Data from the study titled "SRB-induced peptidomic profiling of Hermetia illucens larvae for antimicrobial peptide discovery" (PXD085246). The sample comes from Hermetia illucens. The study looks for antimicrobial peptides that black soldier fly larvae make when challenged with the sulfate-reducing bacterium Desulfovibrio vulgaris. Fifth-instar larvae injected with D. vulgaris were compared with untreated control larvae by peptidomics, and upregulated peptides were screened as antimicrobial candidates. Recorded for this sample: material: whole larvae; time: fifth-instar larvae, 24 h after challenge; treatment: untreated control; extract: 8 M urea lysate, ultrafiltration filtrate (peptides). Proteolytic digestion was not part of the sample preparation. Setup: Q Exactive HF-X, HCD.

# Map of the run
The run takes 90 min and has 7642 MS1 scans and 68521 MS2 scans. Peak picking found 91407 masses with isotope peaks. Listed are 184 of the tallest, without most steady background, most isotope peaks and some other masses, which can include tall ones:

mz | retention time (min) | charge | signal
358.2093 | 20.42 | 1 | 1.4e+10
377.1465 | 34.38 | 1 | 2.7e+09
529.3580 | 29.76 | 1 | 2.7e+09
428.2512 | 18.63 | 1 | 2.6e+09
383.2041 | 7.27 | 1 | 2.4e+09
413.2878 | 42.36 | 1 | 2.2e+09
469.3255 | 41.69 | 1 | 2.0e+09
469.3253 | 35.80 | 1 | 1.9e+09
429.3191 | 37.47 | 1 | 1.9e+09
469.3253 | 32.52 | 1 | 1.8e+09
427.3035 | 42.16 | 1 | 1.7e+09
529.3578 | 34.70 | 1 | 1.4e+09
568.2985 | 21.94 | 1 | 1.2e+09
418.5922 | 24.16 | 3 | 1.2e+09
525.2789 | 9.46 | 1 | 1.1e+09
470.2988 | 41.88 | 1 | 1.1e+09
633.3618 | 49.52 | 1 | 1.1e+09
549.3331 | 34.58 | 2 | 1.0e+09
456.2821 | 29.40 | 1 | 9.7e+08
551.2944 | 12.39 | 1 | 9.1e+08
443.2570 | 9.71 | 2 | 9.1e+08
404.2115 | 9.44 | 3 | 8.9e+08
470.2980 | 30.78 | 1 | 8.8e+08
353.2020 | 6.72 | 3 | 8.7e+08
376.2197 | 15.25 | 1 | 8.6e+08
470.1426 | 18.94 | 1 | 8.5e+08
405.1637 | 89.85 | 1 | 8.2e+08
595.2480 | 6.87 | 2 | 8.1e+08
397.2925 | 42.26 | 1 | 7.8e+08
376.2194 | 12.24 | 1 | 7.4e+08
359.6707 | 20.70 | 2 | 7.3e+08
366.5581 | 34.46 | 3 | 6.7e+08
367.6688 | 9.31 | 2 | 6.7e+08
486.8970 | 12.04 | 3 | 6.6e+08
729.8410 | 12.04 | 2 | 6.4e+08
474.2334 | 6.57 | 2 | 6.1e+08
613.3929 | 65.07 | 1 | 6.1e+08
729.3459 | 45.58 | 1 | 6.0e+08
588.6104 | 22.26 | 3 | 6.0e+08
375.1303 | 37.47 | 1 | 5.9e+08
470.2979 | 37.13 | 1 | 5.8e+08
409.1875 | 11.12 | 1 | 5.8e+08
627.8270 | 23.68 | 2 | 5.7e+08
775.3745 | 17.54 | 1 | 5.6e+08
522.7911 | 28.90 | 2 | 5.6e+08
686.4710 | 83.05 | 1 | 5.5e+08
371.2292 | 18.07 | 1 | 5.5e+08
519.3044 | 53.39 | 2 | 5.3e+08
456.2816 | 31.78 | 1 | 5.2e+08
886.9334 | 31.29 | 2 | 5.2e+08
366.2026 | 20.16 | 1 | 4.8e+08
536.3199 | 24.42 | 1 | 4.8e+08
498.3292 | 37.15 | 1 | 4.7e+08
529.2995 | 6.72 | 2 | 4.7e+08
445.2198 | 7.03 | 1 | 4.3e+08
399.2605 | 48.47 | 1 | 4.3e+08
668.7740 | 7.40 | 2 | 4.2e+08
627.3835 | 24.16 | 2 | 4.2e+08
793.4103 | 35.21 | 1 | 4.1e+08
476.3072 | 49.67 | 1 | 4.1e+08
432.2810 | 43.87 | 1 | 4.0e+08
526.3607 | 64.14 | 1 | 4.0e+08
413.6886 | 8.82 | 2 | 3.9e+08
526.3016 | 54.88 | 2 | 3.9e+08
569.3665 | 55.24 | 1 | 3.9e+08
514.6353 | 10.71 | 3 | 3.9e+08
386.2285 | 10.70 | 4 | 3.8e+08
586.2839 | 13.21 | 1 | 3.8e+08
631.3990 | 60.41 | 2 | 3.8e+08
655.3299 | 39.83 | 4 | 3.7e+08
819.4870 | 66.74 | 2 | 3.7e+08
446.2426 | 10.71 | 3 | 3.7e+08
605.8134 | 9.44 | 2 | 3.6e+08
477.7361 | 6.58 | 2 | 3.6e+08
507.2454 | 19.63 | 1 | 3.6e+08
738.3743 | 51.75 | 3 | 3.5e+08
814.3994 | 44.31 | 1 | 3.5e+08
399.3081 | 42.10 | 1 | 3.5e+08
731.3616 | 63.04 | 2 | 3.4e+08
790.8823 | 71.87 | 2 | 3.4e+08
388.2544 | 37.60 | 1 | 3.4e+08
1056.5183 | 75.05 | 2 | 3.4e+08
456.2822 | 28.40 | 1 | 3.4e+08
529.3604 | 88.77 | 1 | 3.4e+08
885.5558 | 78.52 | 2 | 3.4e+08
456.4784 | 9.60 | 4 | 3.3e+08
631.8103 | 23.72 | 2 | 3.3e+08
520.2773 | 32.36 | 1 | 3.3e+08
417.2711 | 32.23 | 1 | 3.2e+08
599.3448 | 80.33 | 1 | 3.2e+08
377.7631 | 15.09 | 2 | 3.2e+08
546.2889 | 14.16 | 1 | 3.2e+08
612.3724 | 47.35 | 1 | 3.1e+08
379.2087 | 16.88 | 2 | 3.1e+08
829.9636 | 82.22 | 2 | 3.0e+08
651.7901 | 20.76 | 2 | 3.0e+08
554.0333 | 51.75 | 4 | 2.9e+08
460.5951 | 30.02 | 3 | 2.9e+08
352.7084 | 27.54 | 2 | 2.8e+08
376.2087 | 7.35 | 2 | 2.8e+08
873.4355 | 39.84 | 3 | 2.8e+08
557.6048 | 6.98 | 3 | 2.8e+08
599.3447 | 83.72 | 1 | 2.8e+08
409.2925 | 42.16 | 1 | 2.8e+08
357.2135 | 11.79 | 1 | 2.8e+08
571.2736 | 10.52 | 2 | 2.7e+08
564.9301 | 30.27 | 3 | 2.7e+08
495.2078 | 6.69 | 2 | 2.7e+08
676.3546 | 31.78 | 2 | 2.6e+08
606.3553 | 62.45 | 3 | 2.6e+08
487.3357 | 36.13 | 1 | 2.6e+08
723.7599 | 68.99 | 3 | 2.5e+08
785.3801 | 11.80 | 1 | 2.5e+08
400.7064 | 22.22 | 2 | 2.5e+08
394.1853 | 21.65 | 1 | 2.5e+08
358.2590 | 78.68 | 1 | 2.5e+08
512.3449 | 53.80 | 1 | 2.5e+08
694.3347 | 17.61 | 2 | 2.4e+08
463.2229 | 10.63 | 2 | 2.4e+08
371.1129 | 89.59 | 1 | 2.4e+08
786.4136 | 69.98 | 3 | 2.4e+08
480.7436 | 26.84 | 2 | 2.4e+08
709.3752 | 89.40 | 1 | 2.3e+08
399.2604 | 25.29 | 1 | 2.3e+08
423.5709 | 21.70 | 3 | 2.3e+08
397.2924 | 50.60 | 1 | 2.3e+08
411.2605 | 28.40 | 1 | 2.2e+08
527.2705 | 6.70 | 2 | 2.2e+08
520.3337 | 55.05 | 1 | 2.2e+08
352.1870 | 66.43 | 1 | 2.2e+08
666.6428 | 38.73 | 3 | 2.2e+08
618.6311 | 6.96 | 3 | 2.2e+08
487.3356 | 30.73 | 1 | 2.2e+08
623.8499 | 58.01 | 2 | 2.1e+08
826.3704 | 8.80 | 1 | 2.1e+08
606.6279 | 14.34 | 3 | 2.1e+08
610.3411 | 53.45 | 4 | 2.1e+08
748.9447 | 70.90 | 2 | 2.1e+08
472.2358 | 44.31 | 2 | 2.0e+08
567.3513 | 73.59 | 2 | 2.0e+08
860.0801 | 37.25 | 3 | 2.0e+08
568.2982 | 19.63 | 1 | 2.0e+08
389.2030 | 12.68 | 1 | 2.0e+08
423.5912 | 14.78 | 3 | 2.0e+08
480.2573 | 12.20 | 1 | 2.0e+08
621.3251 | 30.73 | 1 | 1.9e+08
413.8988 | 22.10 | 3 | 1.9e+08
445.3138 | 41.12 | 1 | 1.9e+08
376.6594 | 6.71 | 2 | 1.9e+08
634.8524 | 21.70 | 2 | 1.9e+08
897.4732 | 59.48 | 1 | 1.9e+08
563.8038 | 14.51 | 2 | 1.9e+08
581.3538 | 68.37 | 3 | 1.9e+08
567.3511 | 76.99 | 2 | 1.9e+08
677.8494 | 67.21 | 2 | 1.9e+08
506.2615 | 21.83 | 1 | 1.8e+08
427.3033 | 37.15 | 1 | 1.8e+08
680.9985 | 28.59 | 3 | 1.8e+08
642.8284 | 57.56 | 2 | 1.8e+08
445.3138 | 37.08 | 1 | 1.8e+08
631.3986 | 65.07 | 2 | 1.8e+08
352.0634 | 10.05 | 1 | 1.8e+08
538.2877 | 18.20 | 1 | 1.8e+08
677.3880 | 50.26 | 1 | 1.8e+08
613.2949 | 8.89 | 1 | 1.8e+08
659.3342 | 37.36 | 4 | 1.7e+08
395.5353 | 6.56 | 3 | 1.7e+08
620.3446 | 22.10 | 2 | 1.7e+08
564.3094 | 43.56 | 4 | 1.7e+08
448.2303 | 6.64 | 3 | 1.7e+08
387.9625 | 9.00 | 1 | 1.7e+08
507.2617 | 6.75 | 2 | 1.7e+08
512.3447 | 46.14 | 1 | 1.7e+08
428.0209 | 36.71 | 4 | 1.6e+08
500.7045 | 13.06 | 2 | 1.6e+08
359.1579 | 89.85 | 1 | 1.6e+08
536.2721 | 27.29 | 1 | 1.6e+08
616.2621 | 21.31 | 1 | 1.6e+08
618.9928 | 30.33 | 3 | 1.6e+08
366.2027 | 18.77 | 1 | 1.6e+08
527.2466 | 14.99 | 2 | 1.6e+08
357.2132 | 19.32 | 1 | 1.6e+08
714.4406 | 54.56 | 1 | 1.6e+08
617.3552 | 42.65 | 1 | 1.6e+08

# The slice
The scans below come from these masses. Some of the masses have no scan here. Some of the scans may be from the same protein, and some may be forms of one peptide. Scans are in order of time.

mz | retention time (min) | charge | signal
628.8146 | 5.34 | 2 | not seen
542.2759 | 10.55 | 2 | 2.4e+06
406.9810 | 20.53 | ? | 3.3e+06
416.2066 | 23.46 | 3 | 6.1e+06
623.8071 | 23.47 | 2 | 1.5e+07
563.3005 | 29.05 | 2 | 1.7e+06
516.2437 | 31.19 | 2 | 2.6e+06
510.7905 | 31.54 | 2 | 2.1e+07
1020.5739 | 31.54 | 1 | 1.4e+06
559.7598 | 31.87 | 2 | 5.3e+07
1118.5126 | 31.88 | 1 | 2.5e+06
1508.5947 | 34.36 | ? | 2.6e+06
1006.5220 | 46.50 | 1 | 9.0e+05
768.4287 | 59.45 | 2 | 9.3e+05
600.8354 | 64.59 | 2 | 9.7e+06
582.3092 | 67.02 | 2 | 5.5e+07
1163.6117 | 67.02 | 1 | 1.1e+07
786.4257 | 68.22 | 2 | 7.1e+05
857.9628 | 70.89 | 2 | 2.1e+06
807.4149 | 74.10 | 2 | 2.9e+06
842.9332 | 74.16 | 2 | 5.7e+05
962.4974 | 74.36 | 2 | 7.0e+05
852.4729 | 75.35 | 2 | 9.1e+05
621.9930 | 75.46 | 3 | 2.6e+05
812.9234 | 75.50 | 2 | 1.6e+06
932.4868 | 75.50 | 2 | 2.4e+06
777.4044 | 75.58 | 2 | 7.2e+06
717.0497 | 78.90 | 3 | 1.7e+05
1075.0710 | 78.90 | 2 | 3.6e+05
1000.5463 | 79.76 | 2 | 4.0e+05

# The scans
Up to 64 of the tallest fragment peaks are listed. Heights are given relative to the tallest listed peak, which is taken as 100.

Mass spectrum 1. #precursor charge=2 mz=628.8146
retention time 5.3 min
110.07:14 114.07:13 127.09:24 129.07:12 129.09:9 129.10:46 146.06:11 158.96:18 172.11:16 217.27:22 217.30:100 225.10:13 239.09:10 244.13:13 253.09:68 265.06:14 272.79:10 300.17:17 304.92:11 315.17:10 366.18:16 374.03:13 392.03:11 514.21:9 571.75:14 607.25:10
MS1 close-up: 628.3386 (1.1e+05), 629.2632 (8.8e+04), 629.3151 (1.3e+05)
Annotated peaks: no assignments
Leading candidate: no reliable match

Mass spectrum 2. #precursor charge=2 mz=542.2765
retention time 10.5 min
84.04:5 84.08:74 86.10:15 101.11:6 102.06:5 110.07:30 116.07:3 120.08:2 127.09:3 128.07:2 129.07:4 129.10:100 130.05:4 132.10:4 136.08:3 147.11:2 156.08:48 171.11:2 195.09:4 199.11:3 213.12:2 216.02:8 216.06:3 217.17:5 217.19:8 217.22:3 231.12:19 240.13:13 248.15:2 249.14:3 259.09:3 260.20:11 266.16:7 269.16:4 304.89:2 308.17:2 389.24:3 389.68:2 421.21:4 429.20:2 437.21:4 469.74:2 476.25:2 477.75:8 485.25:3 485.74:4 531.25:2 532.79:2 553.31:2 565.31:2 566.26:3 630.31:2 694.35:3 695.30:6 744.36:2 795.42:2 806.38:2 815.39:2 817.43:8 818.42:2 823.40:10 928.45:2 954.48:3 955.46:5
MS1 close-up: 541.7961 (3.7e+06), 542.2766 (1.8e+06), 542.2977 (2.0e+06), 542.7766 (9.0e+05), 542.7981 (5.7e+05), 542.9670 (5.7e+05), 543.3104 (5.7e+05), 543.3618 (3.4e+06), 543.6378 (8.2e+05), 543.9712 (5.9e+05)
Annotated peaks: {"Imm-E-H2O": 84.04, "Imm-K-NH3": 84.08, "Imm-L/I": 86.10, "a1": 101.11, "Imm-E": 102.06, "Imm-H": 110.07, "y1": 156.08, "b2-NH3": 199.11, "y2": 269.16, "y4-NH3": 437.21, "b5": 531.25, "y5": 553.31, "b6": 630.31, "b7": 744.36, "b8": 815.39}
Leading candidate: KSEADVNAIH
Chance of being right: 99%
Competing matches: nothing close
From: Uncharacterized protein (HERILL_LOCUS7955, A0A7R8UQI8)

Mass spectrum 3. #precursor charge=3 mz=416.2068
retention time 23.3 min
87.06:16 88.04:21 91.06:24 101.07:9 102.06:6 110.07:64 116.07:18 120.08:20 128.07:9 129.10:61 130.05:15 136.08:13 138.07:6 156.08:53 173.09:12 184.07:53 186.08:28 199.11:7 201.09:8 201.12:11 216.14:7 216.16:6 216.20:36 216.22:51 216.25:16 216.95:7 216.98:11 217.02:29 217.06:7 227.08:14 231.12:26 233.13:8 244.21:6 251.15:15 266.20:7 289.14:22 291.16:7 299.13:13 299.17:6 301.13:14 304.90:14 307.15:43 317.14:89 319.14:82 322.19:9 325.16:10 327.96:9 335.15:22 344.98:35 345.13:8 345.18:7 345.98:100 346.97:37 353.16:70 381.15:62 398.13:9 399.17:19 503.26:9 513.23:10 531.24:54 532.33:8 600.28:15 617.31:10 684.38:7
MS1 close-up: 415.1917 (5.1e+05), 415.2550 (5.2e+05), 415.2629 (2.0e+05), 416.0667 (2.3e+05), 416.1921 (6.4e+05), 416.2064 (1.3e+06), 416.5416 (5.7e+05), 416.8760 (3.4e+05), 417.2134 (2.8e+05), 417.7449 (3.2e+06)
Annotated peaks: {"Imm-N": 87.06, "Imm-D": 88.04, "Imm-E": 102.06, "Imm-H": 110.07, "Imm-Y": 136.08, "b3^2": 173.09, "b2-NH3": 199.11, "b2": 216.14, "y2-H2O": 301.13, "y2": 319.14, "b3": 345.18, "y4": 503.26, "b5-H2O": 513.23, "b5": 531.24, "y5-NH3": 600.28, "y5": 617.31}
Leading candidate: KSEADVNAIHY
Chance of being right: 99%
Competing matches: nothing close
From: Uncharacterized protein (HERILL_LOCUS7955, A0A7R8UQI8)

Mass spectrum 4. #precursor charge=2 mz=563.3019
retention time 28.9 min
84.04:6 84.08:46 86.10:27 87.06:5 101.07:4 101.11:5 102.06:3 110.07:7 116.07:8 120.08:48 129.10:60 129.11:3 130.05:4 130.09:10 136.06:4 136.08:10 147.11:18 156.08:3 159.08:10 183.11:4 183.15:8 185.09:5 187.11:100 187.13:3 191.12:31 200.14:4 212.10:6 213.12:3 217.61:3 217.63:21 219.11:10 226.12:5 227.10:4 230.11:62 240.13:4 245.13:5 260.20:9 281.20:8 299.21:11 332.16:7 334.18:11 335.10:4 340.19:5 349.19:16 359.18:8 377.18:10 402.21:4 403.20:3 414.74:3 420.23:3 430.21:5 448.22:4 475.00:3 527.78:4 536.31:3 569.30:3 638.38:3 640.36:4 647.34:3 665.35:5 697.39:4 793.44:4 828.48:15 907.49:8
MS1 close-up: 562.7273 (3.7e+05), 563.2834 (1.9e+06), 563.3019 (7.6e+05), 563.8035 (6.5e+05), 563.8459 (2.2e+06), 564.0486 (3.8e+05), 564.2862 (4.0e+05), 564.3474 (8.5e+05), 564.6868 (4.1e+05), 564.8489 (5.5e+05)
Annotated peaks: {"Imm-E-H2O": 84.04, "Imm-K-NH3": 84.08, "Imm-L/I": 86.10, "Imm-N": 87.06, "Imm-K": 101.11, "Imm-E": 102.06, "Imm-F": 120.08, "y1-H2O": 129.10, "y1-NH3": 130.09, "y1": 147.11, "a2": 191.12, "b2": 219.11, "y2": 260.20, "y8^2": 527.78, "y4": 536.31, "y5-H2O": 647.34, "y5": 665.35, "y6": 793.44, "y7": 907.49}
Leading candidate: AFNKEEFLK
Chance of being right: 99%
Competing matches: nothing close
From: Uncharacterized protein (HERILL_LOCUS9936, A0A7R8UUB9)

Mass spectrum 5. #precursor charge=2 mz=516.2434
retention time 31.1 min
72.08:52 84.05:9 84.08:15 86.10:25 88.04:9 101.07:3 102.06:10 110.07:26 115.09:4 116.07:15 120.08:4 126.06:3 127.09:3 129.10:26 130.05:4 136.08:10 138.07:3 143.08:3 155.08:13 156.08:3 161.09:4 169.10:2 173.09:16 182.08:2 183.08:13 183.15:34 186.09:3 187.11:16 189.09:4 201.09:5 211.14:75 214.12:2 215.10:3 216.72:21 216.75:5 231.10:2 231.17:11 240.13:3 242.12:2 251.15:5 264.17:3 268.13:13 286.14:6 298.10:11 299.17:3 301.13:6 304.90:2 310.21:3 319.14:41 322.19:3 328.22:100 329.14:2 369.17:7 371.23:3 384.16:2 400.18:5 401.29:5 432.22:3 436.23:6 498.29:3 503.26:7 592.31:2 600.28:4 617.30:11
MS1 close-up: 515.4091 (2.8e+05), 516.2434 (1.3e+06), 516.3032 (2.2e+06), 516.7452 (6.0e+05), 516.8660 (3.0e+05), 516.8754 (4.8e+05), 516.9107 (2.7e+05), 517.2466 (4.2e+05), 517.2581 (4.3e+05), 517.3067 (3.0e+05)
Compared with scan 3, this peptide measures about 215.13 Da lighter. The peaks in common include that scan's y2, y4 and y5.
Annotated peaks: {"Imm-V": 72.08, "Imm-E-H2O": 84.05, "Imm-L/I": 86.10, "Imm-D": 88.04, "a1": 102.06, "Imm-H": 110.07, "Imm-Y": 136.08, "a2": 173.09, "y1": 182.08, "b2-H2O": 183.08, "b2": 201.09, "int(ADV)": 286.14, "b3-H2O": 298.10, "int(NAI)": 299.17, "y2-H2O": 301.13, "y2": 319.14, "int(AIH)": 322.19, "int(DVN)": 329.14, "int(ADVN)": 400.18, "y3": 432.22, "int(NAIH)": 436.23, "y4": 503.26, "y5-NH3": 600.28, "y5": 617.30}
Leading candidate: EADVNAIHY
Chance of being right: 98%
Competing matches: nothing close
From: Uncharacterized protein (HERILL_LOCUS7955, A0A7R8UQI8)

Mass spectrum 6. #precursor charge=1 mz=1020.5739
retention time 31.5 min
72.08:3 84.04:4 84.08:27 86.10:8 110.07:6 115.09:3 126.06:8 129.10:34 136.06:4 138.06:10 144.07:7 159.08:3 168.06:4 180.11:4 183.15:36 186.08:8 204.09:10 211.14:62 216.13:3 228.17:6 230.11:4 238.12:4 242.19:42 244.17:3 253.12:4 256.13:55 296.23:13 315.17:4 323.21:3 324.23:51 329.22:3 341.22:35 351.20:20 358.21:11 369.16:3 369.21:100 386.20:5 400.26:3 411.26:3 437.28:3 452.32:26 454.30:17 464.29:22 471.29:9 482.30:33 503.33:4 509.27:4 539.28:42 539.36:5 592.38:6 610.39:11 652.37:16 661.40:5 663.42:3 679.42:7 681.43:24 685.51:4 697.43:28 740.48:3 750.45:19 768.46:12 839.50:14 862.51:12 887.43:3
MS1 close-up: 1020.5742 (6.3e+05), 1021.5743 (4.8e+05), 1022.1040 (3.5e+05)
Annotated peaks: {"Imm-K-NH3": 84.08, "Imm-L/I": 86.10, "b2": 159.08, "int(PI-CO)": 183.15, "int(PI)": 211.14, "int(KS)": 216.13, "int(SAA)": 230.11, "int(IK)": 242.19, "y2": 253.12, "b3": 256.13, "int(PII)": 324.23, "int(IKS)": 329.22, "a4": 341.22, "int(KSAA)": 358.21, "b4": 369.21, "int(IKSA)": 400.26, "int(PIIK)": 452.32, "a5": 454.30, "b5-H2O": 464.29, "b5": 482.30, "y5": 539.28, "int(PIIKS)": 539.36, "b6-H2O": 592.38, "b6": 610.39, "y6": 652.37, "b7-H2O": 679.42, "b7": 697.43, "b8-H2O": 750.45, "b8": 768.46, "b9": 839.50, "y8": 862.51}
Leading candidate: SAPIIKSAAY
Chance of being right: 85%
Competing matches: SAPLIKSAAY [10%]
These differ only by I and L, which have the same mass.
From: a variant or close relative of Cuticle protein 16.5 (HERILL_LOCUS4723, A0A7R8UJ60)

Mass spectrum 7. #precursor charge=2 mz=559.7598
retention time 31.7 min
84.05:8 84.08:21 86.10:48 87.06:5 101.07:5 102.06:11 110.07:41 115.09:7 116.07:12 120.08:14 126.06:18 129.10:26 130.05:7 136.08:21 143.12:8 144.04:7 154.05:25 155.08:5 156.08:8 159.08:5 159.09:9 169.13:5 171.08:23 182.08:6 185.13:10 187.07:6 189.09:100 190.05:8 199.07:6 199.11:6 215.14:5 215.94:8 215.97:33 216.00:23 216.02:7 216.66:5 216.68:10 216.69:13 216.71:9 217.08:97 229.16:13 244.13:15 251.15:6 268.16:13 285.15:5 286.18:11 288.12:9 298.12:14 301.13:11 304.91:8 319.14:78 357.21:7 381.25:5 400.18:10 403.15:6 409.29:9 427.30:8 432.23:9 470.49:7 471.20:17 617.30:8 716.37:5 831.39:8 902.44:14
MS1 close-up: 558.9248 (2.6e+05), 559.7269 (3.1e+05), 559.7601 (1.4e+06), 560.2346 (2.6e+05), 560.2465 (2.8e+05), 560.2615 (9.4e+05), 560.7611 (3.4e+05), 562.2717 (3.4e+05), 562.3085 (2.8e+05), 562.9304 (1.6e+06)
Relative to scan 5, this peptide measures about 87.03 Da heavier. Recurring here: that scan's y1, y2, y3 and y5. Moved by the same mass: scan 5's b2 to 288.12 (b3 here).
Annotated peaks: {"Imm-E-H2O": 84.05, "Imm-L/I": 86.10, "Imm-N": 87.06, "Imm-E": 102.06, "Imm-H": 110.07, "Imm-Y": 136.08, "int(AD-CO)": 159.08, "y1": 182.08, "int(AI)": 185.13, "int(AD)": 187.07, "a2": 189.09, "b2-H2O": 199.07, "b2": 217.08, "int(IH)": 251.15, "int(VNA)": 285.15, "b3": 288.12, "y2-H2O": 301.13, "y2": 319.14, "int(ADVN)": 400.18, "b4": 403.15, "y3": 432.23, "y5": 617.30, "y6": 716.37, "y7": 831.39, "y8": 902.44}
Leading candidate: SEADVNAIHY
Chance of being right: 99%
Competing matches: nothing close
From: Uncharacterized protein (HERILL_LOCUS7955, A0A7R8UQI8)

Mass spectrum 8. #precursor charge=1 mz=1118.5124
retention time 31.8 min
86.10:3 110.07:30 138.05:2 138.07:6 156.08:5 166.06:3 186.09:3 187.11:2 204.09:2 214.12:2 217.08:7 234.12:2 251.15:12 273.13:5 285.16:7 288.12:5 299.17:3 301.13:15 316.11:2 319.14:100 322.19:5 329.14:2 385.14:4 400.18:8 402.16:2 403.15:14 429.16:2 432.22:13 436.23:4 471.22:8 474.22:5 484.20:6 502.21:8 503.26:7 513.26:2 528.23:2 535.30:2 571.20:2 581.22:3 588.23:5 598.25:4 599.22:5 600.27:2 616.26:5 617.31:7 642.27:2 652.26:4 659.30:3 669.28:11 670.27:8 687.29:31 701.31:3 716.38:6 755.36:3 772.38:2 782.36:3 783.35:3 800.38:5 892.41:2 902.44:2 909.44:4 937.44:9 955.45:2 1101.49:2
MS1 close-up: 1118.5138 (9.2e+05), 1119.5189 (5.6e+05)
Same neutral mass as scan 7, at another charge and at about the same time. The peaks in common include that scan's b2, b3, b4, y2, y3, y5, y6 and y8.
Annotated peaks: {"Imm-L/I": 86.10, "Imm-H": 110.07, "int(NA)": 186.09, "int(VN)": 214.12, "b2": 217.08, "int(IH)": 251.15, "int(VNA)": 285.16, "b3": 288.12, "int(NAI)": 299.17, "y2-H2O": 301.13, "int(EAD)": 316.11, "y2": 319.14, "int(AIH)": 322.19, "int(DVN)": 329.14, "int(ADVN)": 400.18, "b4": 403.15, "y3": 432.22, "int(NAIH)": 436.23, "b5-H2O": 484.20, "b5": 502.21, "y4": 503.26, "b6-H2O": 598.25, "b6": 616.26, "y5": 617.31, "b7-H2O": 669.28, "b7-NH3": 670.27, "b7": 687.29, "y6": 716.38, "a8": 772.38, "b8-H2O": 782.36, "b8-NH3": 783.35, "b8": 800.38, "y8": 902.44, "a9": 909.44, "b9": 937.44, "precursor-NH3": 1101.49}
Leading candidate: SEADVNAIHY
Chance of being right: 99%
Competing matches: nothing close
From: Uncharacterized protein (HERILL_LOCUS7955, A0A7R8UQI8)

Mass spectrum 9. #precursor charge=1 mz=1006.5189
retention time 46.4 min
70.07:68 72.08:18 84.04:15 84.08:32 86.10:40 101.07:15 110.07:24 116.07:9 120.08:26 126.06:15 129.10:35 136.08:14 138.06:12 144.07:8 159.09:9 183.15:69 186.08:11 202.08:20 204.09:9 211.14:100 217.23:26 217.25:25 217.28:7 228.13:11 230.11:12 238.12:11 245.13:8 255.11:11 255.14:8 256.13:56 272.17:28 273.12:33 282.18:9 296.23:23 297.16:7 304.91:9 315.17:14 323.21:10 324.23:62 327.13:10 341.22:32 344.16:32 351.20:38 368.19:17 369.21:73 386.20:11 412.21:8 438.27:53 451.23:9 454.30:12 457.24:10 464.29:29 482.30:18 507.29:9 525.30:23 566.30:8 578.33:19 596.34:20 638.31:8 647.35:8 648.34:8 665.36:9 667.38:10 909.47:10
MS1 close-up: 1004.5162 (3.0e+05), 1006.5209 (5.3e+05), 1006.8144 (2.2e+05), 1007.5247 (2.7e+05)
Annotated peaks: {"Imm-P": 70.07, "Imm-L/I": 86.10, "Imm-Y": 136.08, "a3": 228.13, "int(SAA)": 230.11, "int(NSA-H2O)": 255.11, "b3": 256.13, "int(NSA)": 273.12, "int(API)": 282.18, "int(INS-H2O)": 297.16, "int(INS)": 315.17, "int(PII)": 324.23, "a4": 341.22, "int(NSAA)": 344.16, "b4": 369.21, "int(INSA)": 386.20, "int(PIIN)": 438.27, "a5": 454.30, "b5-H2O": 464.29, "b5": 482.30, "int(PIINS)": 525.30, "b6-H2O": 578.33, "b6": 596.34, "y6": 638.31, "b7-H2O": 665.36}
Leading candidate: SAPIINSAAY
Chance of being right: 45%
Competing matches: SAPLINSAAY [45%]
These differ only by I and L, which have the same mass.
From: Cuticle protein 16.5 (HERILL_LOCUS4723, A0A7R8UJ60)

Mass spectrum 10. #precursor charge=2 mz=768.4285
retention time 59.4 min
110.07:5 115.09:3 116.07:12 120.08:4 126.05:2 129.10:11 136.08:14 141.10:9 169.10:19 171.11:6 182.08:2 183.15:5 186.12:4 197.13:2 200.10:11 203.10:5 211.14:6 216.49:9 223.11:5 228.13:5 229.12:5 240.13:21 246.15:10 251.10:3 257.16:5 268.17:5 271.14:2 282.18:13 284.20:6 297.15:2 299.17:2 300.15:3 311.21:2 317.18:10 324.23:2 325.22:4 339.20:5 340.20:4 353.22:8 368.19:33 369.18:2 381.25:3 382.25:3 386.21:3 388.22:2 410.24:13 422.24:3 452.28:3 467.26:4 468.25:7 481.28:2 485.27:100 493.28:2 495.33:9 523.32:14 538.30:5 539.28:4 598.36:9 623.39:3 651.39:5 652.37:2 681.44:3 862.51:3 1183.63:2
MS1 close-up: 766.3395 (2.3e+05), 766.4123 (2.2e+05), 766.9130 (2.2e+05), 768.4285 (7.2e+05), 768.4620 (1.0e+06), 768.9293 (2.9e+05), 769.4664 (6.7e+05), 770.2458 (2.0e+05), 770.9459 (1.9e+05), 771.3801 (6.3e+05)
Compared with scan 6, this peptide measures about 515.28 Da heavier. Recurring here: that scan's y5, y6 and y8.
Annotated peaks: {"Imm-Y": 136.08, "a2": 141.10, "b2": 169.10, "y1": 182.08, "b3": 282.18, "a4": 325.22, "b4": 353.22, "y5": 539.28, "y6": 652.37, "y8": 862.51, "y11": 1183.63}
Leading candidate: APLAYSAPIIKSAAY
Chance of being right: 70%
Competing matches: APIAYSAPIIKSAAY [10%]; APIAYSAPLIKSAAY [10%]; APLAYSAPLIKSAAY [10%]
These differ only by I and L, which have the same mass.
From: a variant or close relative of Cuticle protein 16.5 (HERILL_LOCUS4723, A0A7R8UJ60)

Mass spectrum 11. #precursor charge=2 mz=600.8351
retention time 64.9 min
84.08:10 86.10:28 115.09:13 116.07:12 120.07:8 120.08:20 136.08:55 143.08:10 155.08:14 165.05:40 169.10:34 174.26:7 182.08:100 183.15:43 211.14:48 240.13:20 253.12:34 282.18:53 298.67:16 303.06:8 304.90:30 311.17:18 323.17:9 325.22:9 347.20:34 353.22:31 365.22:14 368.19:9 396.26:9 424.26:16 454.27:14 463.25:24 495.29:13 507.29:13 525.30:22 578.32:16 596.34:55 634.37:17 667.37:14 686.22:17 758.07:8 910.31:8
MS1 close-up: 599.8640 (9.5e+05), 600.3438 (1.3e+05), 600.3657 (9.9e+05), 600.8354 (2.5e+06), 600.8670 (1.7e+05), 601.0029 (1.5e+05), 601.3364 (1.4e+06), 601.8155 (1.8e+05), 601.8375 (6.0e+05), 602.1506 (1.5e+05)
Annotated peaks: {"Imm-L/I": 86.10, "a2": 115.09, "Imm-Y": 136.08, "b2": 143.08, "int(AP)": 169.10, "y1": 182.08, "int(PL-CO)": 183.15, "int(PL)": 211.14, "b3": 240.13, "y2": 253.12, "int(PAI)": 282.18, "b4": 311.17, "int(APAI)": 353.22, "a5": 396.26, "b5": 424.26, "y4": 463.25, "b6": 495.29, "int(PAIATA)": 525.30, "b7": 596.34, "b8": 667.37}
Leading candidate: AAPAIATAAPLAY
Chance of being right: 75%
Competing matches: AAPAIATAAPIAY [10%]; AAPALATAAPIAY [10%]
These differ only by I and L, which have the same mass.
From: Cuticle protein 16.5 (HERILL_LOCUS4723, A0A7R8UJ60)

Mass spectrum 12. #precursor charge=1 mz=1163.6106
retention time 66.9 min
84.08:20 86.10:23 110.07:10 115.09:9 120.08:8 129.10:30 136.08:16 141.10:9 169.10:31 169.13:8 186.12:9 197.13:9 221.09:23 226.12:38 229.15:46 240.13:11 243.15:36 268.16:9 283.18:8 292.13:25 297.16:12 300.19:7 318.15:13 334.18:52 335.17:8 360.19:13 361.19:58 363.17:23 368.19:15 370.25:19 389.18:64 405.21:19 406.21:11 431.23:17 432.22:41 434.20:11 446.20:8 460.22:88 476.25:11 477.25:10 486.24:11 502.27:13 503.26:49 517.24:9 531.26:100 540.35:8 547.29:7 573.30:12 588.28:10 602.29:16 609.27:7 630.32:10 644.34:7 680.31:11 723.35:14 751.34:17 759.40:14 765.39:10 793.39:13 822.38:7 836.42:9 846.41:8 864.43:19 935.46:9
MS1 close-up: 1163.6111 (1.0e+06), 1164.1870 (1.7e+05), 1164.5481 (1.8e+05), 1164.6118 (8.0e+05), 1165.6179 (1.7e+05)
Annotated peaks: {"Imm-L/I": 86.10, "Imm-Y": 136.08, "b2": 221.09, "int(PAG)": 226.12, "y2": 229.15, "int(APA)": 240.13, "int(AGY)": 292.13, "int(APAG)": 297.16, "y3": 300.19, "b3": 334.18, "int(AGYA)": 363.17, "int(PAGY)": 389.18, "b4": 405.21, "int(PAGYA)": 460.22, "b5": 502.27, "int(PAGYAA)": 531.26, "b6": 573.30, "b7": 630.32, "y8": 759.40, "a8": 765.39, "b8": 793.39, "a9": 836.42, "b9-H2O": 846.41, "b9": 864.43, "b10": 935.46}
Leading candidate: GYLAPAGYAAPL
Chance of being right: 99%
Competing matches: nothing close
From: Cuticle protein 16.5 (HERILL_LOCUS4723, A0A7R8UJ60)

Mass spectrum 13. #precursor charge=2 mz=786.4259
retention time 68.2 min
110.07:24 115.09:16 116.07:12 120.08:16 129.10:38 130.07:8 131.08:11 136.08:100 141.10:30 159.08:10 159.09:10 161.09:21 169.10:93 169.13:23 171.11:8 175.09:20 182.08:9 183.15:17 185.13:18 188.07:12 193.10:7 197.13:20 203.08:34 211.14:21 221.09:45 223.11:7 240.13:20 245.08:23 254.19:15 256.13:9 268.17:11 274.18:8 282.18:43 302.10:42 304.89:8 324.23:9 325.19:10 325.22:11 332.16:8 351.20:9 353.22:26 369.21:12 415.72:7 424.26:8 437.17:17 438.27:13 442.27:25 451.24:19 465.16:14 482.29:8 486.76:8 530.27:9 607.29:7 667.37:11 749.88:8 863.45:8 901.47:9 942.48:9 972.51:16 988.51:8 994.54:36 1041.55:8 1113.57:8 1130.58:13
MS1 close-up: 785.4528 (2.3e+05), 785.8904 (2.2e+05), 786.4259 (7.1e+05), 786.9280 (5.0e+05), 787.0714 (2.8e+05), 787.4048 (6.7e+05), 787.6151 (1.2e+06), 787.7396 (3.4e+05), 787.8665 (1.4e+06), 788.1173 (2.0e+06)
Annotated peaks: {"a2": 131.08, "Imm-Y": 136.08, "b2": 159.08, "y2": 161.09, "int(AAP)": 240.13, "b3": 256.13, "y3": 274.18, "int(API)": 282.18, "int(PII)": 324.23, "b4-H2O": 351.20, "int(APAI)": 353.22, "b4": 369.21, "int(PIIN)": 438.27, "y5": 442.27, "b5": 482.29, "b10": 988.51, "b11-H2O": 1041.55, "b12-NH3": 1113.57, "b12": 1130.58}
Leading candidate: SAPIINSAAYAAPAIAA
Chance of being right: 50%
Competing matches: SAPLINSAAYAAPAIAA [50%]
These differ only by I and L, which have the same mass.
From: Cuticle protein 16.5 (HERILL_LOCUS4723, A0A7R8UJ60)

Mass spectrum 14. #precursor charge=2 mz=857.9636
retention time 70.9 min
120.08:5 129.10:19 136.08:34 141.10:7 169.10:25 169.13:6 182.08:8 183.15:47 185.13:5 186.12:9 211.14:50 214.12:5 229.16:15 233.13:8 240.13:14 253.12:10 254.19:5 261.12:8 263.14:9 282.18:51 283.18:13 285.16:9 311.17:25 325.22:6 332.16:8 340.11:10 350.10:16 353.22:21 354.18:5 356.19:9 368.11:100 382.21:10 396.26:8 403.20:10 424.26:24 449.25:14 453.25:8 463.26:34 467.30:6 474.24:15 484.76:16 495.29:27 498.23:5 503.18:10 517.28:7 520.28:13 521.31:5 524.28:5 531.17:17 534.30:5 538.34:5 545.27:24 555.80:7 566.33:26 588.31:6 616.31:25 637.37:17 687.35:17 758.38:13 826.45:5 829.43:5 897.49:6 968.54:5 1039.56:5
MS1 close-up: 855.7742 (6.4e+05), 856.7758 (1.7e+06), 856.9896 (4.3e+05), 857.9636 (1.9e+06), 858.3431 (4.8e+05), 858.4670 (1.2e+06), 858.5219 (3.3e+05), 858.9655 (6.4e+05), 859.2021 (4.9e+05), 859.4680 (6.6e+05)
Annotated peaks: {"Imm-Y": 136.08, "y1": 182.08, "int(AAA)": 214.12, "b3": 240.13, "y2": 253.12, "int(PAI)": 282.18, "a4": 283.18, "int(AAAA)": 285.16, "b4": 311.17, "int(PAY)": 332.16, "int(APAI)": 353.22, "a5": 396.26, "int(APAY)": 403.20, "b5": 424.26, "y4": 463.26, "a6": 467.30, "int(PAYAA)": 474.24, "b6": 495.29, "y5": 534.30, "a7": 538.34, "int(PAYAAA)": 545.27, "b7": 566.33, "b8": 637.37, "b12": 1039.56}
Leading candidate: AAPAIAAAPAYAAAAPLAY
Chance of being right: 98%
Competing matches: nothing close
From: Cuticle protein 16.5 (HERILL_LOCUS4723, A0A7R8UJ60)

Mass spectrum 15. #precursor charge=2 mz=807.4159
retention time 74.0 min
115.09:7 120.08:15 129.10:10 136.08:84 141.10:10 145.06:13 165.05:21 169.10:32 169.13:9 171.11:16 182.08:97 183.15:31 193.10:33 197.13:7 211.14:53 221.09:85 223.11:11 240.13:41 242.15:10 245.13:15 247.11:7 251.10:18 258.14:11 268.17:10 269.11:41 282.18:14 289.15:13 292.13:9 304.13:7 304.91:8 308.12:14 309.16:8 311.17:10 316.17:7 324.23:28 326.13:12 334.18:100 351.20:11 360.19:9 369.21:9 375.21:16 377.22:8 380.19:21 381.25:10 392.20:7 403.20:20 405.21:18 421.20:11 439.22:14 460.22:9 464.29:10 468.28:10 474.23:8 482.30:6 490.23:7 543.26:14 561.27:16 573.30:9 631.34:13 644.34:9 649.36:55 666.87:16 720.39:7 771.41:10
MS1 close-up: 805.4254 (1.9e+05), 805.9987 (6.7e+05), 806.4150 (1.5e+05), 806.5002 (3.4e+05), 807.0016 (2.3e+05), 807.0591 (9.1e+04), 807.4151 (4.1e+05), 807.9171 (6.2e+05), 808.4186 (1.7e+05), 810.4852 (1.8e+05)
Annotated peaks: {"Imm-Y": 136.08, "int(AP-CO)": 141.10, "int(GS)": 145.06, "int(AP)": 169.10, "int(LG)": 171.11, "y1": 182.08, "int(PL-CO)": 183.15, "a2": 193.10, "int(PL)": 211.14, "b2": 221.09, "int(APA)": 240.13, "y2-H2O": 251.10, "int(LGS)": 258.14, "y2": 269.11, "int(LAP)": 282.18, "y3-H2O": 308.12, "int(APAA)": 311.17, "b3-H2O": 316.17, "int(PLL)": 324.23, "y3": 326.13, "b3": 334.18, "int(SAPL)": 369.21, "a4": 377.22, "int(PLLG)": 381.25, "int(PAAY)": 403.20, "b4": 405.21, "y4-H2O": 421.20, "y4": 439.22, "int(PLLGS)": 468.28, "int(PAAYS)": 490.23, "int(PAAYSA)": 561.27, "b6": 573.30, "y6-H2O": 631.34, "b7": 644.34, "y6": 649.36, "y7": 720.39}
Leading candidate: GYLAPAAYSAPLLGSY
Chance of being right: 99%
Competing matches: nothing close
From: a variant or close relative of Cuticle protein 16.5 (HERILL_LOCUS4723, A0A7R8UJ60)

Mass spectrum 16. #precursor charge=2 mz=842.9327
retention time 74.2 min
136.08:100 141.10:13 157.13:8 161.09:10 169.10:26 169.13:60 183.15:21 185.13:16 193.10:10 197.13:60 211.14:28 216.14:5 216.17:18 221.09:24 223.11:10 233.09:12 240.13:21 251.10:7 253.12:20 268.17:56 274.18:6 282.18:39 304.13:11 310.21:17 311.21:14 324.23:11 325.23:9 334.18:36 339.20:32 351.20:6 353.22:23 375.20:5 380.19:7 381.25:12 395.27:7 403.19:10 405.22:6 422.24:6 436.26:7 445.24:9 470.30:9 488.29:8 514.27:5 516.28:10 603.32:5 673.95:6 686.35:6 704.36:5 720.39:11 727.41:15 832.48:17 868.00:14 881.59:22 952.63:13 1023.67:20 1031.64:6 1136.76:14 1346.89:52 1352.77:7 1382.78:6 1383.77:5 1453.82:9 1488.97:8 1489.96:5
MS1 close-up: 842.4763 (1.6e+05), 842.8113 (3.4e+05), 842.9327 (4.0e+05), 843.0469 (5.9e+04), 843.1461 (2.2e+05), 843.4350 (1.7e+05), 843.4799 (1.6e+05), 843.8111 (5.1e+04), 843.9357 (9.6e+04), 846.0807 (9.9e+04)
Annotated peaks: no assignments
Leading candidate: none found

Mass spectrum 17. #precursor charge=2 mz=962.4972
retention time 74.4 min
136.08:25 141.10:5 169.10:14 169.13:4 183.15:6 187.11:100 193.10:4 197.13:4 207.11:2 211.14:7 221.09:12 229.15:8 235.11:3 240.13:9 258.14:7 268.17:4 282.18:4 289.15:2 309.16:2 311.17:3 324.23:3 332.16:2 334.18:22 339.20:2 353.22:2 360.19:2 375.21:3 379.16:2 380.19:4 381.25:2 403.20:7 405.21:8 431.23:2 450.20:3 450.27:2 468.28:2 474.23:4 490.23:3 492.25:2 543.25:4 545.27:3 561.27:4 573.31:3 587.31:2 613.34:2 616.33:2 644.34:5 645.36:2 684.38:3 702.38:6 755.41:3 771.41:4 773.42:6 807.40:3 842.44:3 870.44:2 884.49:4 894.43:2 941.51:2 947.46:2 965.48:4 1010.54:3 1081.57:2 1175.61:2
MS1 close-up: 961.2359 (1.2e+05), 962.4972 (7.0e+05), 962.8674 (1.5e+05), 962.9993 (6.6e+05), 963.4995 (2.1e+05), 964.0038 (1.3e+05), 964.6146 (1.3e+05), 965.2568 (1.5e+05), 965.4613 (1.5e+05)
Compared with scan 15, this peptide measures about 310.16 Da heavier. Recurring here: scan 15's b2, b3, b4, b6 and b7. Moved by the same mass: scan 15's y1 to 492.25 (y5 here).
Annotated peaks: {"Imm-Y": 136.08, "y2-H2O": 169.10, "int(PL-CO)": 183.15, "y2": 187.11, "a2": 193.10, "int(AY-CO)": 207.11, "int(PL)": 211.14, "b2": 221.09, "int(AY)": 235.11, "y3-H2O": 240.13, "y3": 258.14, "int(LAP)": 282.18, "y4-H2O": 311.17, "int(PLL)": 324.23, "b3": 334.18, "int(LAPA)": 353.22, "int(GSYA)": 379.16, "int(PLLG)": 381.25, "int(PAAY)": 403.20, "b4": 405.21, "int(PLLGS)": 468.28, "int(PAAYS)": 490.23, "y5": 492.25, "y6-H2O": 561.27, "b6": 573.31, "b7": 644.34, "b8": 807.40, "b9": 894.43, "y10-H2O": 941.51, "b10-H2O": 947.46, "b10": 965.48, "b12": 1175.61}
Leading candidate: GYLAPAAYSAPLLGSYAAPA
Chance of being right: 99%
Competing matches: nothing close
From: a variant or close relative of Cuticle protein 16.5 (HERILL_LOCUS4723, A0A7R8UJ60)

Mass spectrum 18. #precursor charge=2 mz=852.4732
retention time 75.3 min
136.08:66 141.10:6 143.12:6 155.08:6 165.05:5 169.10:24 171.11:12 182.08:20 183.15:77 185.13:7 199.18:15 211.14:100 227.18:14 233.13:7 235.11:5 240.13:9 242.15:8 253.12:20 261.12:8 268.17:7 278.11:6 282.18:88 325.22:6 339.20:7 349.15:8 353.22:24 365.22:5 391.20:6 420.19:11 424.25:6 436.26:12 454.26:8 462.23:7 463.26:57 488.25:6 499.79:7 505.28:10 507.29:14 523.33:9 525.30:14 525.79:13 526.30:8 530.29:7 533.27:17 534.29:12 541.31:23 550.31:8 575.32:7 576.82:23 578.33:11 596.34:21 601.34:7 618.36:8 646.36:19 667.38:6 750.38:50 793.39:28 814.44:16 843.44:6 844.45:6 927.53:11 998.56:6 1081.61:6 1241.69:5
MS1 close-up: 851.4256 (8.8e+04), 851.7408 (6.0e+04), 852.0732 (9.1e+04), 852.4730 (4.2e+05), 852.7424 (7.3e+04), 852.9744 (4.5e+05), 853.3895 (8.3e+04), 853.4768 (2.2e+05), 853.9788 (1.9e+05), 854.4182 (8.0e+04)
Annotated peaks: {"Imm-Y": 136.08, "y1": 182.08, "a2": 199.18, "b2": 227.18, "y2-H2O": 235.11, "int(AAP)": 240.13, "y2": 253.12, "int(GGY)": 278.11, "int(PAI)": 282.18, "int(GGYA)": 349.15, "int(APAI)": 353.22, "int(LGGY)": 391.20, "int(PAIAT)": 454.26, "y4": 463.26, "int(PAIATA)": 525.30, "y5": 534.29, "b6": 575.32, "a7": 618.36, "b7": 646.36, "b9": 814.44, "b10": 927.53, "b11": 998.56, "b12-H2O": 1081.61, "b14": 1241.69}
Leading candidate: LLGGYAAPAIATAAPLAY
Chance of being right: 99%
Competing matches: nothing close
From: Cuticle protein 16.5 (HERILL_LOCUS4723, A0A7R8UJ60)

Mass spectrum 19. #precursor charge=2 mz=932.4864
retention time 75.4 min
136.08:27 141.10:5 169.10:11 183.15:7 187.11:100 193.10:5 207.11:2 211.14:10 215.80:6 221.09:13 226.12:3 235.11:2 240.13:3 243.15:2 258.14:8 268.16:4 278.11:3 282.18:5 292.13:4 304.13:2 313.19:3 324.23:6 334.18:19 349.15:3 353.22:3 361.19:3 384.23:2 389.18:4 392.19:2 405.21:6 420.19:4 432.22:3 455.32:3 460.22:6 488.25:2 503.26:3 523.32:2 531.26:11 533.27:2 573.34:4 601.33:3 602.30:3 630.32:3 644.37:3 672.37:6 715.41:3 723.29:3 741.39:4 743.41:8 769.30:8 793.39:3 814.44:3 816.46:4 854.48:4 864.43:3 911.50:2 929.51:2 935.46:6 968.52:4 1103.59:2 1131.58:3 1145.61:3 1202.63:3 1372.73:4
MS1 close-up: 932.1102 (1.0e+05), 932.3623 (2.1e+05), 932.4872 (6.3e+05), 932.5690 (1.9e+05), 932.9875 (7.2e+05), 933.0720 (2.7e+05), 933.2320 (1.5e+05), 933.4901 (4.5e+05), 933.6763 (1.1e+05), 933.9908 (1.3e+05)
Against scan 12, this peptide measures about 700.35 Da heavier. Recurring here: scan 12's b2, b3, b4, b7, b8, b9 and b10. Shifted by that mass: that scan's y2 to 929.51 (y10 here).
Annotated peaks: {"Imm-Y": 136.08, "y2-H2O": 169.10, "int(PL-CO)": 183.15, "y2": 187.11, "a2": 193.10, "int(YA-CO)": 207.11, "int(PL)": 211.14, "b2": 221.09, "int(PAG)": 226.12, "int(YA)": 235.11, "y3-H2O": 240.13, "y3": 258.14, "int(GGY)": 278.11, "int(LAP)": 282.18, "int(AGY)": 292.13, "int(PLL)": 324.23, "b3": 334.18, "int(GGYA)": 349.15, "int(LAPA)": 353.22, "int(PAGY)": 389.18, "b4": 405.21, "int(PAGYA)": 460.22, "int(PAGYAA)": 531.26, "int(PLLGGY)": 601.33, "b7": 630.32, "b8": 793.39, "b9": 864.43, "y10": 929.51, "b10": 935.46, "b12": 1145.61, "b15": 1372.73}
Leading candidate: GYLAPAGYAAPLLGGYAAPA
Chance of being right: 98%
Competing matches: nothing close
From: Cuticle protein 16.5 (HERILL_LOCUS4723, A0A7R8UJ60)

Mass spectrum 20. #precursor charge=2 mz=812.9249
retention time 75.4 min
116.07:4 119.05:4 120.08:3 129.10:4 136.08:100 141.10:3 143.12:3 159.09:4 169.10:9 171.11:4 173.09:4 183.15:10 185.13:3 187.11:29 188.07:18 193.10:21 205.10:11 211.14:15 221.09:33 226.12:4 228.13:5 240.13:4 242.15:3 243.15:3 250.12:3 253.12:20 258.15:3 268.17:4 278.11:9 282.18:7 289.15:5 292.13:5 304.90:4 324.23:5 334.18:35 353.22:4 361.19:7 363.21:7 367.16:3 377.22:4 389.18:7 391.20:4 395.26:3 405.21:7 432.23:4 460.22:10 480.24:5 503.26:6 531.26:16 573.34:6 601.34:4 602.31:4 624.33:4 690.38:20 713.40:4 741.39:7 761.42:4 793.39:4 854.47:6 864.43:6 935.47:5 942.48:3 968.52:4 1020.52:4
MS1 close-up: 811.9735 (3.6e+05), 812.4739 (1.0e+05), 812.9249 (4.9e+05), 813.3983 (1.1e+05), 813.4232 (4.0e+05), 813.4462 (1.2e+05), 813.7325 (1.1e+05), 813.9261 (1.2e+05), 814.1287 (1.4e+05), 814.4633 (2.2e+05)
Compared with scan 19, the neutral mass is about 239.12 Da lighter. The peaks in common include scan 19's b2, b3, b4, b8, b9 and b10. Shifted by that mass: that scan's y10 to 690.38 (y7 here).
Annotated peaks: {"Imm-Y": 136.08, "int(AP-CO)": 141.10, "int(LG-CO)": 143.12, "int(AP)": 169.10, "int(LG)": 171.11, "int(PL-CO)": 183.15, "int(LA)": 185.13, "a2": 193.10, "int(PL)": 211.14, "b2": 221.09, "int(PAG)": 226.12, "int(LGG)": 228.13, "int(APA)": 240.13, "y2": 253.12, "int(GGY)": 278.11, "int(LAP)": 282.18, "y3-H2O": 292.13, "int(PLL)": 324.23, "b3": 334.18, "int(LAPA)": 353.22, "y4": 367.16, "a4": 377.22, "int(PAGY)": 389.18, "int(LGGY)": 391.20, "int(APLL)": 395.26, "b4": 405.21, "int(PAGYA)": 460.22, "y5": 480.24, "int(PAGYAA)": 531.26, "int(PLLGGY)": 601.34, "y7": 690.38, "y8": 761.42, "b8": 793.39, "b9": 864.43, "b10": 935.47}
Leading candidate: GYLAPAGYAAPLLGGYA
Chance of being right: 99%
Competing matches: nothing close
From: Cuticle protein 16.5 (HERILL_LOCUS4723, A0A7R8UJ60)

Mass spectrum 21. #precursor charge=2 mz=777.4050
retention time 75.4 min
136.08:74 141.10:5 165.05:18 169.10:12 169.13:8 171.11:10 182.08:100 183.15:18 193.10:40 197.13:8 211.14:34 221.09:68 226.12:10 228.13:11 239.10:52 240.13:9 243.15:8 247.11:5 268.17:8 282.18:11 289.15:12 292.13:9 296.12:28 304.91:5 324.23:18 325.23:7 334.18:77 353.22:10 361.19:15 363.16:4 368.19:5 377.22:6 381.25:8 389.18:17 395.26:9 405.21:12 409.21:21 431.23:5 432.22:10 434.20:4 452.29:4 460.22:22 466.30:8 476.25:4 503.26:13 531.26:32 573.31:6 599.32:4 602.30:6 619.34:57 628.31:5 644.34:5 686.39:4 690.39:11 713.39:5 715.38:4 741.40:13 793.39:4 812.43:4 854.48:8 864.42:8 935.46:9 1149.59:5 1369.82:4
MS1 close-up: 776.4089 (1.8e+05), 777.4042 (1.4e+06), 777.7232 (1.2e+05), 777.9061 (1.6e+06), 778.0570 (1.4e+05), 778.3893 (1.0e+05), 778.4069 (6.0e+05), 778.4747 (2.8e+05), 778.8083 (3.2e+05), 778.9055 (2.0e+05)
Compared with scan 20, the neutral mass is about 71.04 Da lighter. Recurring here: scan 20's b2, b3, b4, b8, b9 and b10. Shifted by that mass: that scan's y2 to 182.08 (y1 here), y4 to 296.12 (y3 here), y5 to 409.21 (y4 here), y7 to 619.34 (y6 here), y8 to 690.39 (y7 here).
Annotated peaks: {"Imm-Y": 136.08, "int(AP-CO)": 141.10, "int(AP)": 169.10, "int(LG)": 171.11, "y1": 182.08, "int(PL-CO)": 183.15, "a2": 193.10, "int(PL)": 211.14, "b2": 221.09, "int(PAG)": 226.12, "int(LGG)": 228.13, "y2": 239.10, "int(APA)": 240.13, "int(LAP)": 282.18, "int(AGY)": 292.13, "y3": 296.12, "int(PLL)": 324.23, "b3": 334.18, "int(LAPA)": 353.22, "int(AGYA)": 363.16, "a4": 377.22, "int(PLLG)": 381.25, "int(PAGY)": 389.18, "int(APLL)": 395.26, "b4": 405.21, "y4": 409.21, "int(PAGYA)": 460.22, "int(PAGYAA)": 531.26, "b6": 573.31, "y6": 619.34, "y7": 690.39, "b8": 793.39, "b9": 864.42, "b10": 935.46, "y12": 1149.59}
Leading candidate: GYLAPAGYAAPLLGGY
Chance of being right: 99%
Competing matches: nothing close
From: Cuticle protein 16.5 (HERILL_LOCUS4723, A0A7R8UJ60)

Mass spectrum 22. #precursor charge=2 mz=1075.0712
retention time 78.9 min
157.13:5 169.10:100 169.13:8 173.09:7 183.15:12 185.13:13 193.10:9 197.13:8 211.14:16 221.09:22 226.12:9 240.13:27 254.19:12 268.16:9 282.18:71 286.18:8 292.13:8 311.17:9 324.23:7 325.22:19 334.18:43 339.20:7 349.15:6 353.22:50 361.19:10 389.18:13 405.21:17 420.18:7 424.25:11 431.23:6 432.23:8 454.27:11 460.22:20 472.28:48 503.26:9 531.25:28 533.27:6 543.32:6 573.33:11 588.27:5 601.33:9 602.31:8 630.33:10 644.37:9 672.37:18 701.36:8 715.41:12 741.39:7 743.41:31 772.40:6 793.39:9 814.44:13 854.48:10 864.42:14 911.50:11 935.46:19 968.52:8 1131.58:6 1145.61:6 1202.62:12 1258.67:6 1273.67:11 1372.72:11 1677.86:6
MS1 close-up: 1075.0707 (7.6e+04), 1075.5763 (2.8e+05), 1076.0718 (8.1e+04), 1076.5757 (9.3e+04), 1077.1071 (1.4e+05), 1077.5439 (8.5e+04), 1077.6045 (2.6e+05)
Compared with scan 19, this peptide measures about 285.17 Da heavier. The peaks in common include scan 19's b3, b4, b7, b8, b9, b10, b12 and b15. Shifted by that mass: scan 19's y2 to 472.28 (y5 here), y3 to 543.32 (y6 here).
Annotated peaks: {"y2-H2O": 173.09, "a2": 193.10, "b2": 221.09, "int(PAG)": 226.12, "int(APA)": 240.13, "int(LAP)": 282.18, "y3-H2O": 286.18, "int(AGY)": 292.13, "int(AAPA)": 311.17, "int(PLL)": 324.23, "b3": 334.18, "int(GGYA)": 349.15, "int(LAPA)": 353.22, "int(PAGY)": 389.18, "b4": 405.21, "y5-H2O": 454.27, "int(PAGYA)": 460.22, "y5": 472.28, "int(PAGYAA)": 531.25, "y6": 543.32, "int(PLLGGY)": 601.33, "b7": 630.33, "b8": 793.39, "b9": 864.42, "b10": 935.46, "b12": 1145.61, "b13": 1258.67, "b15": 1372.72, "b18": 1677.86}
Leading candidate: GYLAPAGYAAPLLGGYAAPAIAT
Chance of being right: 99%
Competing matches: nothing close
From: Cuticle protein 16.5 (HERILL_LOCUS4723, A0A7R8UJ60)

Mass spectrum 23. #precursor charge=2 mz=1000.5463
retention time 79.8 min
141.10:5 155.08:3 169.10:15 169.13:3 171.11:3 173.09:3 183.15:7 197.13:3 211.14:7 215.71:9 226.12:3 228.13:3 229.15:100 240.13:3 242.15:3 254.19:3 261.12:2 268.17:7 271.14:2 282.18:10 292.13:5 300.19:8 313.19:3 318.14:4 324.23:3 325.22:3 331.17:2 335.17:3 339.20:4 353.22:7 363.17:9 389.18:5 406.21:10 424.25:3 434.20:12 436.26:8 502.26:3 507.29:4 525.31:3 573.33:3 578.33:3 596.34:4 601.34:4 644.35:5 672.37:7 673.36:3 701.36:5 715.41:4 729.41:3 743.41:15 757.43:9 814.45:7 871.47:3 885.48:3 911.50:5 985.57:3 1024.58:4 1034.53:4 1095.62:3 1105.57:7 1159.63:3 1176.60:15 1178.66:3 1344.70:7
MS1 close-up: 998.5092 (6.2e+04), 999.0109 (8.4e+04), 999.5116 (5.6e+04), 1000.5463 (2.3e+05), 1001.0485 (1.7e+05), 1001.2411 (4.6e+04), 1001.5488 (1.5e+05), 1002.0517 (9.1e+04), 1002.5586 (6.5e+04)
Annotated peaks: {"int(AP-CO)": 141.10, "int(AT-H2O)": 155.08, "int(AP)": 169.10, "int(LG)": 171.11, "int(AT)": 173.09, "y2-H2O": 211.14, "int(LGG)": 228.13, "y2": 229.15, "int(AAP)": 240.13, "y3-H2O": 282.18, "b3": 292.13, "y3": 300.19, "int(PLL)": 324.23, "a4": 335.17, "y4-H2O": 353.22, "b4": 363.17, "a5": 406.21, "b5": 434.20, "y6-H2O": 525.31, "int(PLLGGY)": 601.34, "b7": 644.35, "b8": 757.43, "b9": 814.45, "b10": 871.47, "b11": 1034.53, "b12": 1105.57, "b13": 1176.60, "b15": 1344.70}
Leading candidate: AGYAAPLLGGYAAPAIATAAPL
Chance of being right: 99%
Competing matches: nothing close
From: Cuticle protein 16.5 (HERILL_LOCUS4723, A0A7R8UJ60)

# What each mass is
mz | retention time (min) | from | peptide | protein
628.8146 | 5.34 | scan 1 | unknown | -
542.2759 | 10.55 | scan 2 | KSEADVNAIH | Uncharacterized protein (A0A7R8UQI8)
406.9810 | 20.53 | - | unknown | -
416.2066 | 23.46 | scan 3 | KSEADVNAIHY | Uncharacterized protein (A0A7R8UQI8)
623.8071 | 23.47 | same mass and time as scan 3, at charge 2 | KSEADVNAIHY | Uncharacterized protein (A0A7R8UQI8)
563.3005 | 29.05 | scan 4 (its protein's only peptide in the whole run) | AFNKEEFLK | Uncharacterized protein (A0A7R8UUB9) (rests on one peptide)
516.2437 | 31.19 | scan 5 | EADVNAIHY | Uncharacterized protein (A0A7R8UQI8)
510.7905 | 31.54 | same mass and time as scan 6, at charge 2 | SAPIIKSAAY | a variant or close relative of Cuticle protein 16.5 (A0A7R8UJ60)
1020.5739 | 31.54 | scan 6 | SAPIIKSAAY | a variant or close relative of Cuticle protein 16.5 (A0A7R8UJ60)
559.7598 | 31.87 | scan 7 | SEADVNAIHY | Uncharacterized protein (A0A7R8UQI8)
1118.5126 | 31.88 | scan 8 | SEADVNAIHY | Uncharacterized protein (A0A7R8UQI8)
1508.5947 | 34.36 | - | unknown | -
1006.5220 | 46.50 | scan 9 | SAPIINSAAY (I or L uncertain) | Cuticle protein 16.5 (A0A7R8UJ60)
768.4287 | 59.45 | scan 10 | APLAYSAPIIKSAAY (I or L uncertain) | a variant or close relative of Cuticle protein 16.5 (A0A7R8UJ60)
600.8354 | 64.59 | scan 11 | AAPAIATAAPLAY (I or L uncertain) | Cuticle protein 16.5 (A0A7R8UJ60)
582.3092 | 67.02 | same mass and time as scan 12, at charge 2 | GYLAPAGYAAPL | Cuticle protein 16.5 (A0A7R8UJ60)
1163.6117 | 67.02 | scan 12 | GYLAPAGYAAPL | Cuticle protein 16.5 (A0A7R8UJ60)
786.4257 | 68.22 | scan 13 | SAPIINSAAYAAPAIAA (I or L uncertain) | Cuticle protein 16.5 (A0A7R8UJ60)
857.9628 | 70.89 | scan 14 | AAPAIAAAPAYAAAAPLAY | Cuticle protein 16.5 (A0A7R8UJ60)
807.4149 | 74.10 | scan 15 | GYLAPAAYSAPLLGSY | a variant or close relative of Cuticle protein 16.5 (A0A7R8UJ60)
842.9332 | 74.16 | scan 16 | unknown | -
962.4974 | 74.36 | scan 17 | GYLAPAAYSAPLLGSYAAPA | a variant or close relative of Cuticle protein 16.5 (A0A7R8UJ60)
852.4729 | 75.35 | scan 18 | LLGGYAAPAIATAAPLAY | Cuticle protein 16.5 (A0A7R8UJ60)
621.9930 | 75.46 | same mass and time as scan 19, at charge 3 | GYLAPAGYAAPLLGGYAAPA | Cuticle protein 16.5 (A0A7R8UJ60)
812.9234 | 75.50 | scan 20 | GYLAPAGYAAPLLGGYA | Cuticle protein 16.5 (A0A7R8UJ60)
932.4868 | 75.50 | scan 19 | GYLAPAGYAAPLLGGYAAPA | Cuticle protein 16.5 (A0A7R8UJ60)
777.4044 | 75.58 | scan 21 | GYLAPAGYAAPLLGGY | Cuticle protein 16.5 (A0A7R8UJ60)
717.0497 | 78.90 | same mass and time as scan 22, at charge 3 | GYLAPAGYAAPLLGGYAAPAIAT | Cuticle protein 16.5 (A0A7R8UJ60)
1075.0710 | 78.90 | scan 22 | GYLAPAGYAAPLLGGYAAPAIAT | Cuticle protein 16.5 (A0A7R8UJ60)
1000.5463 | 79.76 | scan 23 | AGYAAPLLGGYAAPAIATAAPL | Cuticle protein 16.5 (A0A7R8UJ60)

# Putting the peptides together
- Scans 2, 3, 5, 7 and 8: 4 peptides of Uncharacterized protein (HERILL_LOCUS7955, A0A7R8UQI8). These scans cover residues 701-711 of its 711 residues.
- Scans 6, 9, 10, 11, 12, 13, 14, 15, 17, 18, 19, 20, 21, 22 and 23: 15 peptides of Cuticle protein 16.5 (HERILL_LOCUS4723, A0A7R8UJ60) or of its close relatives.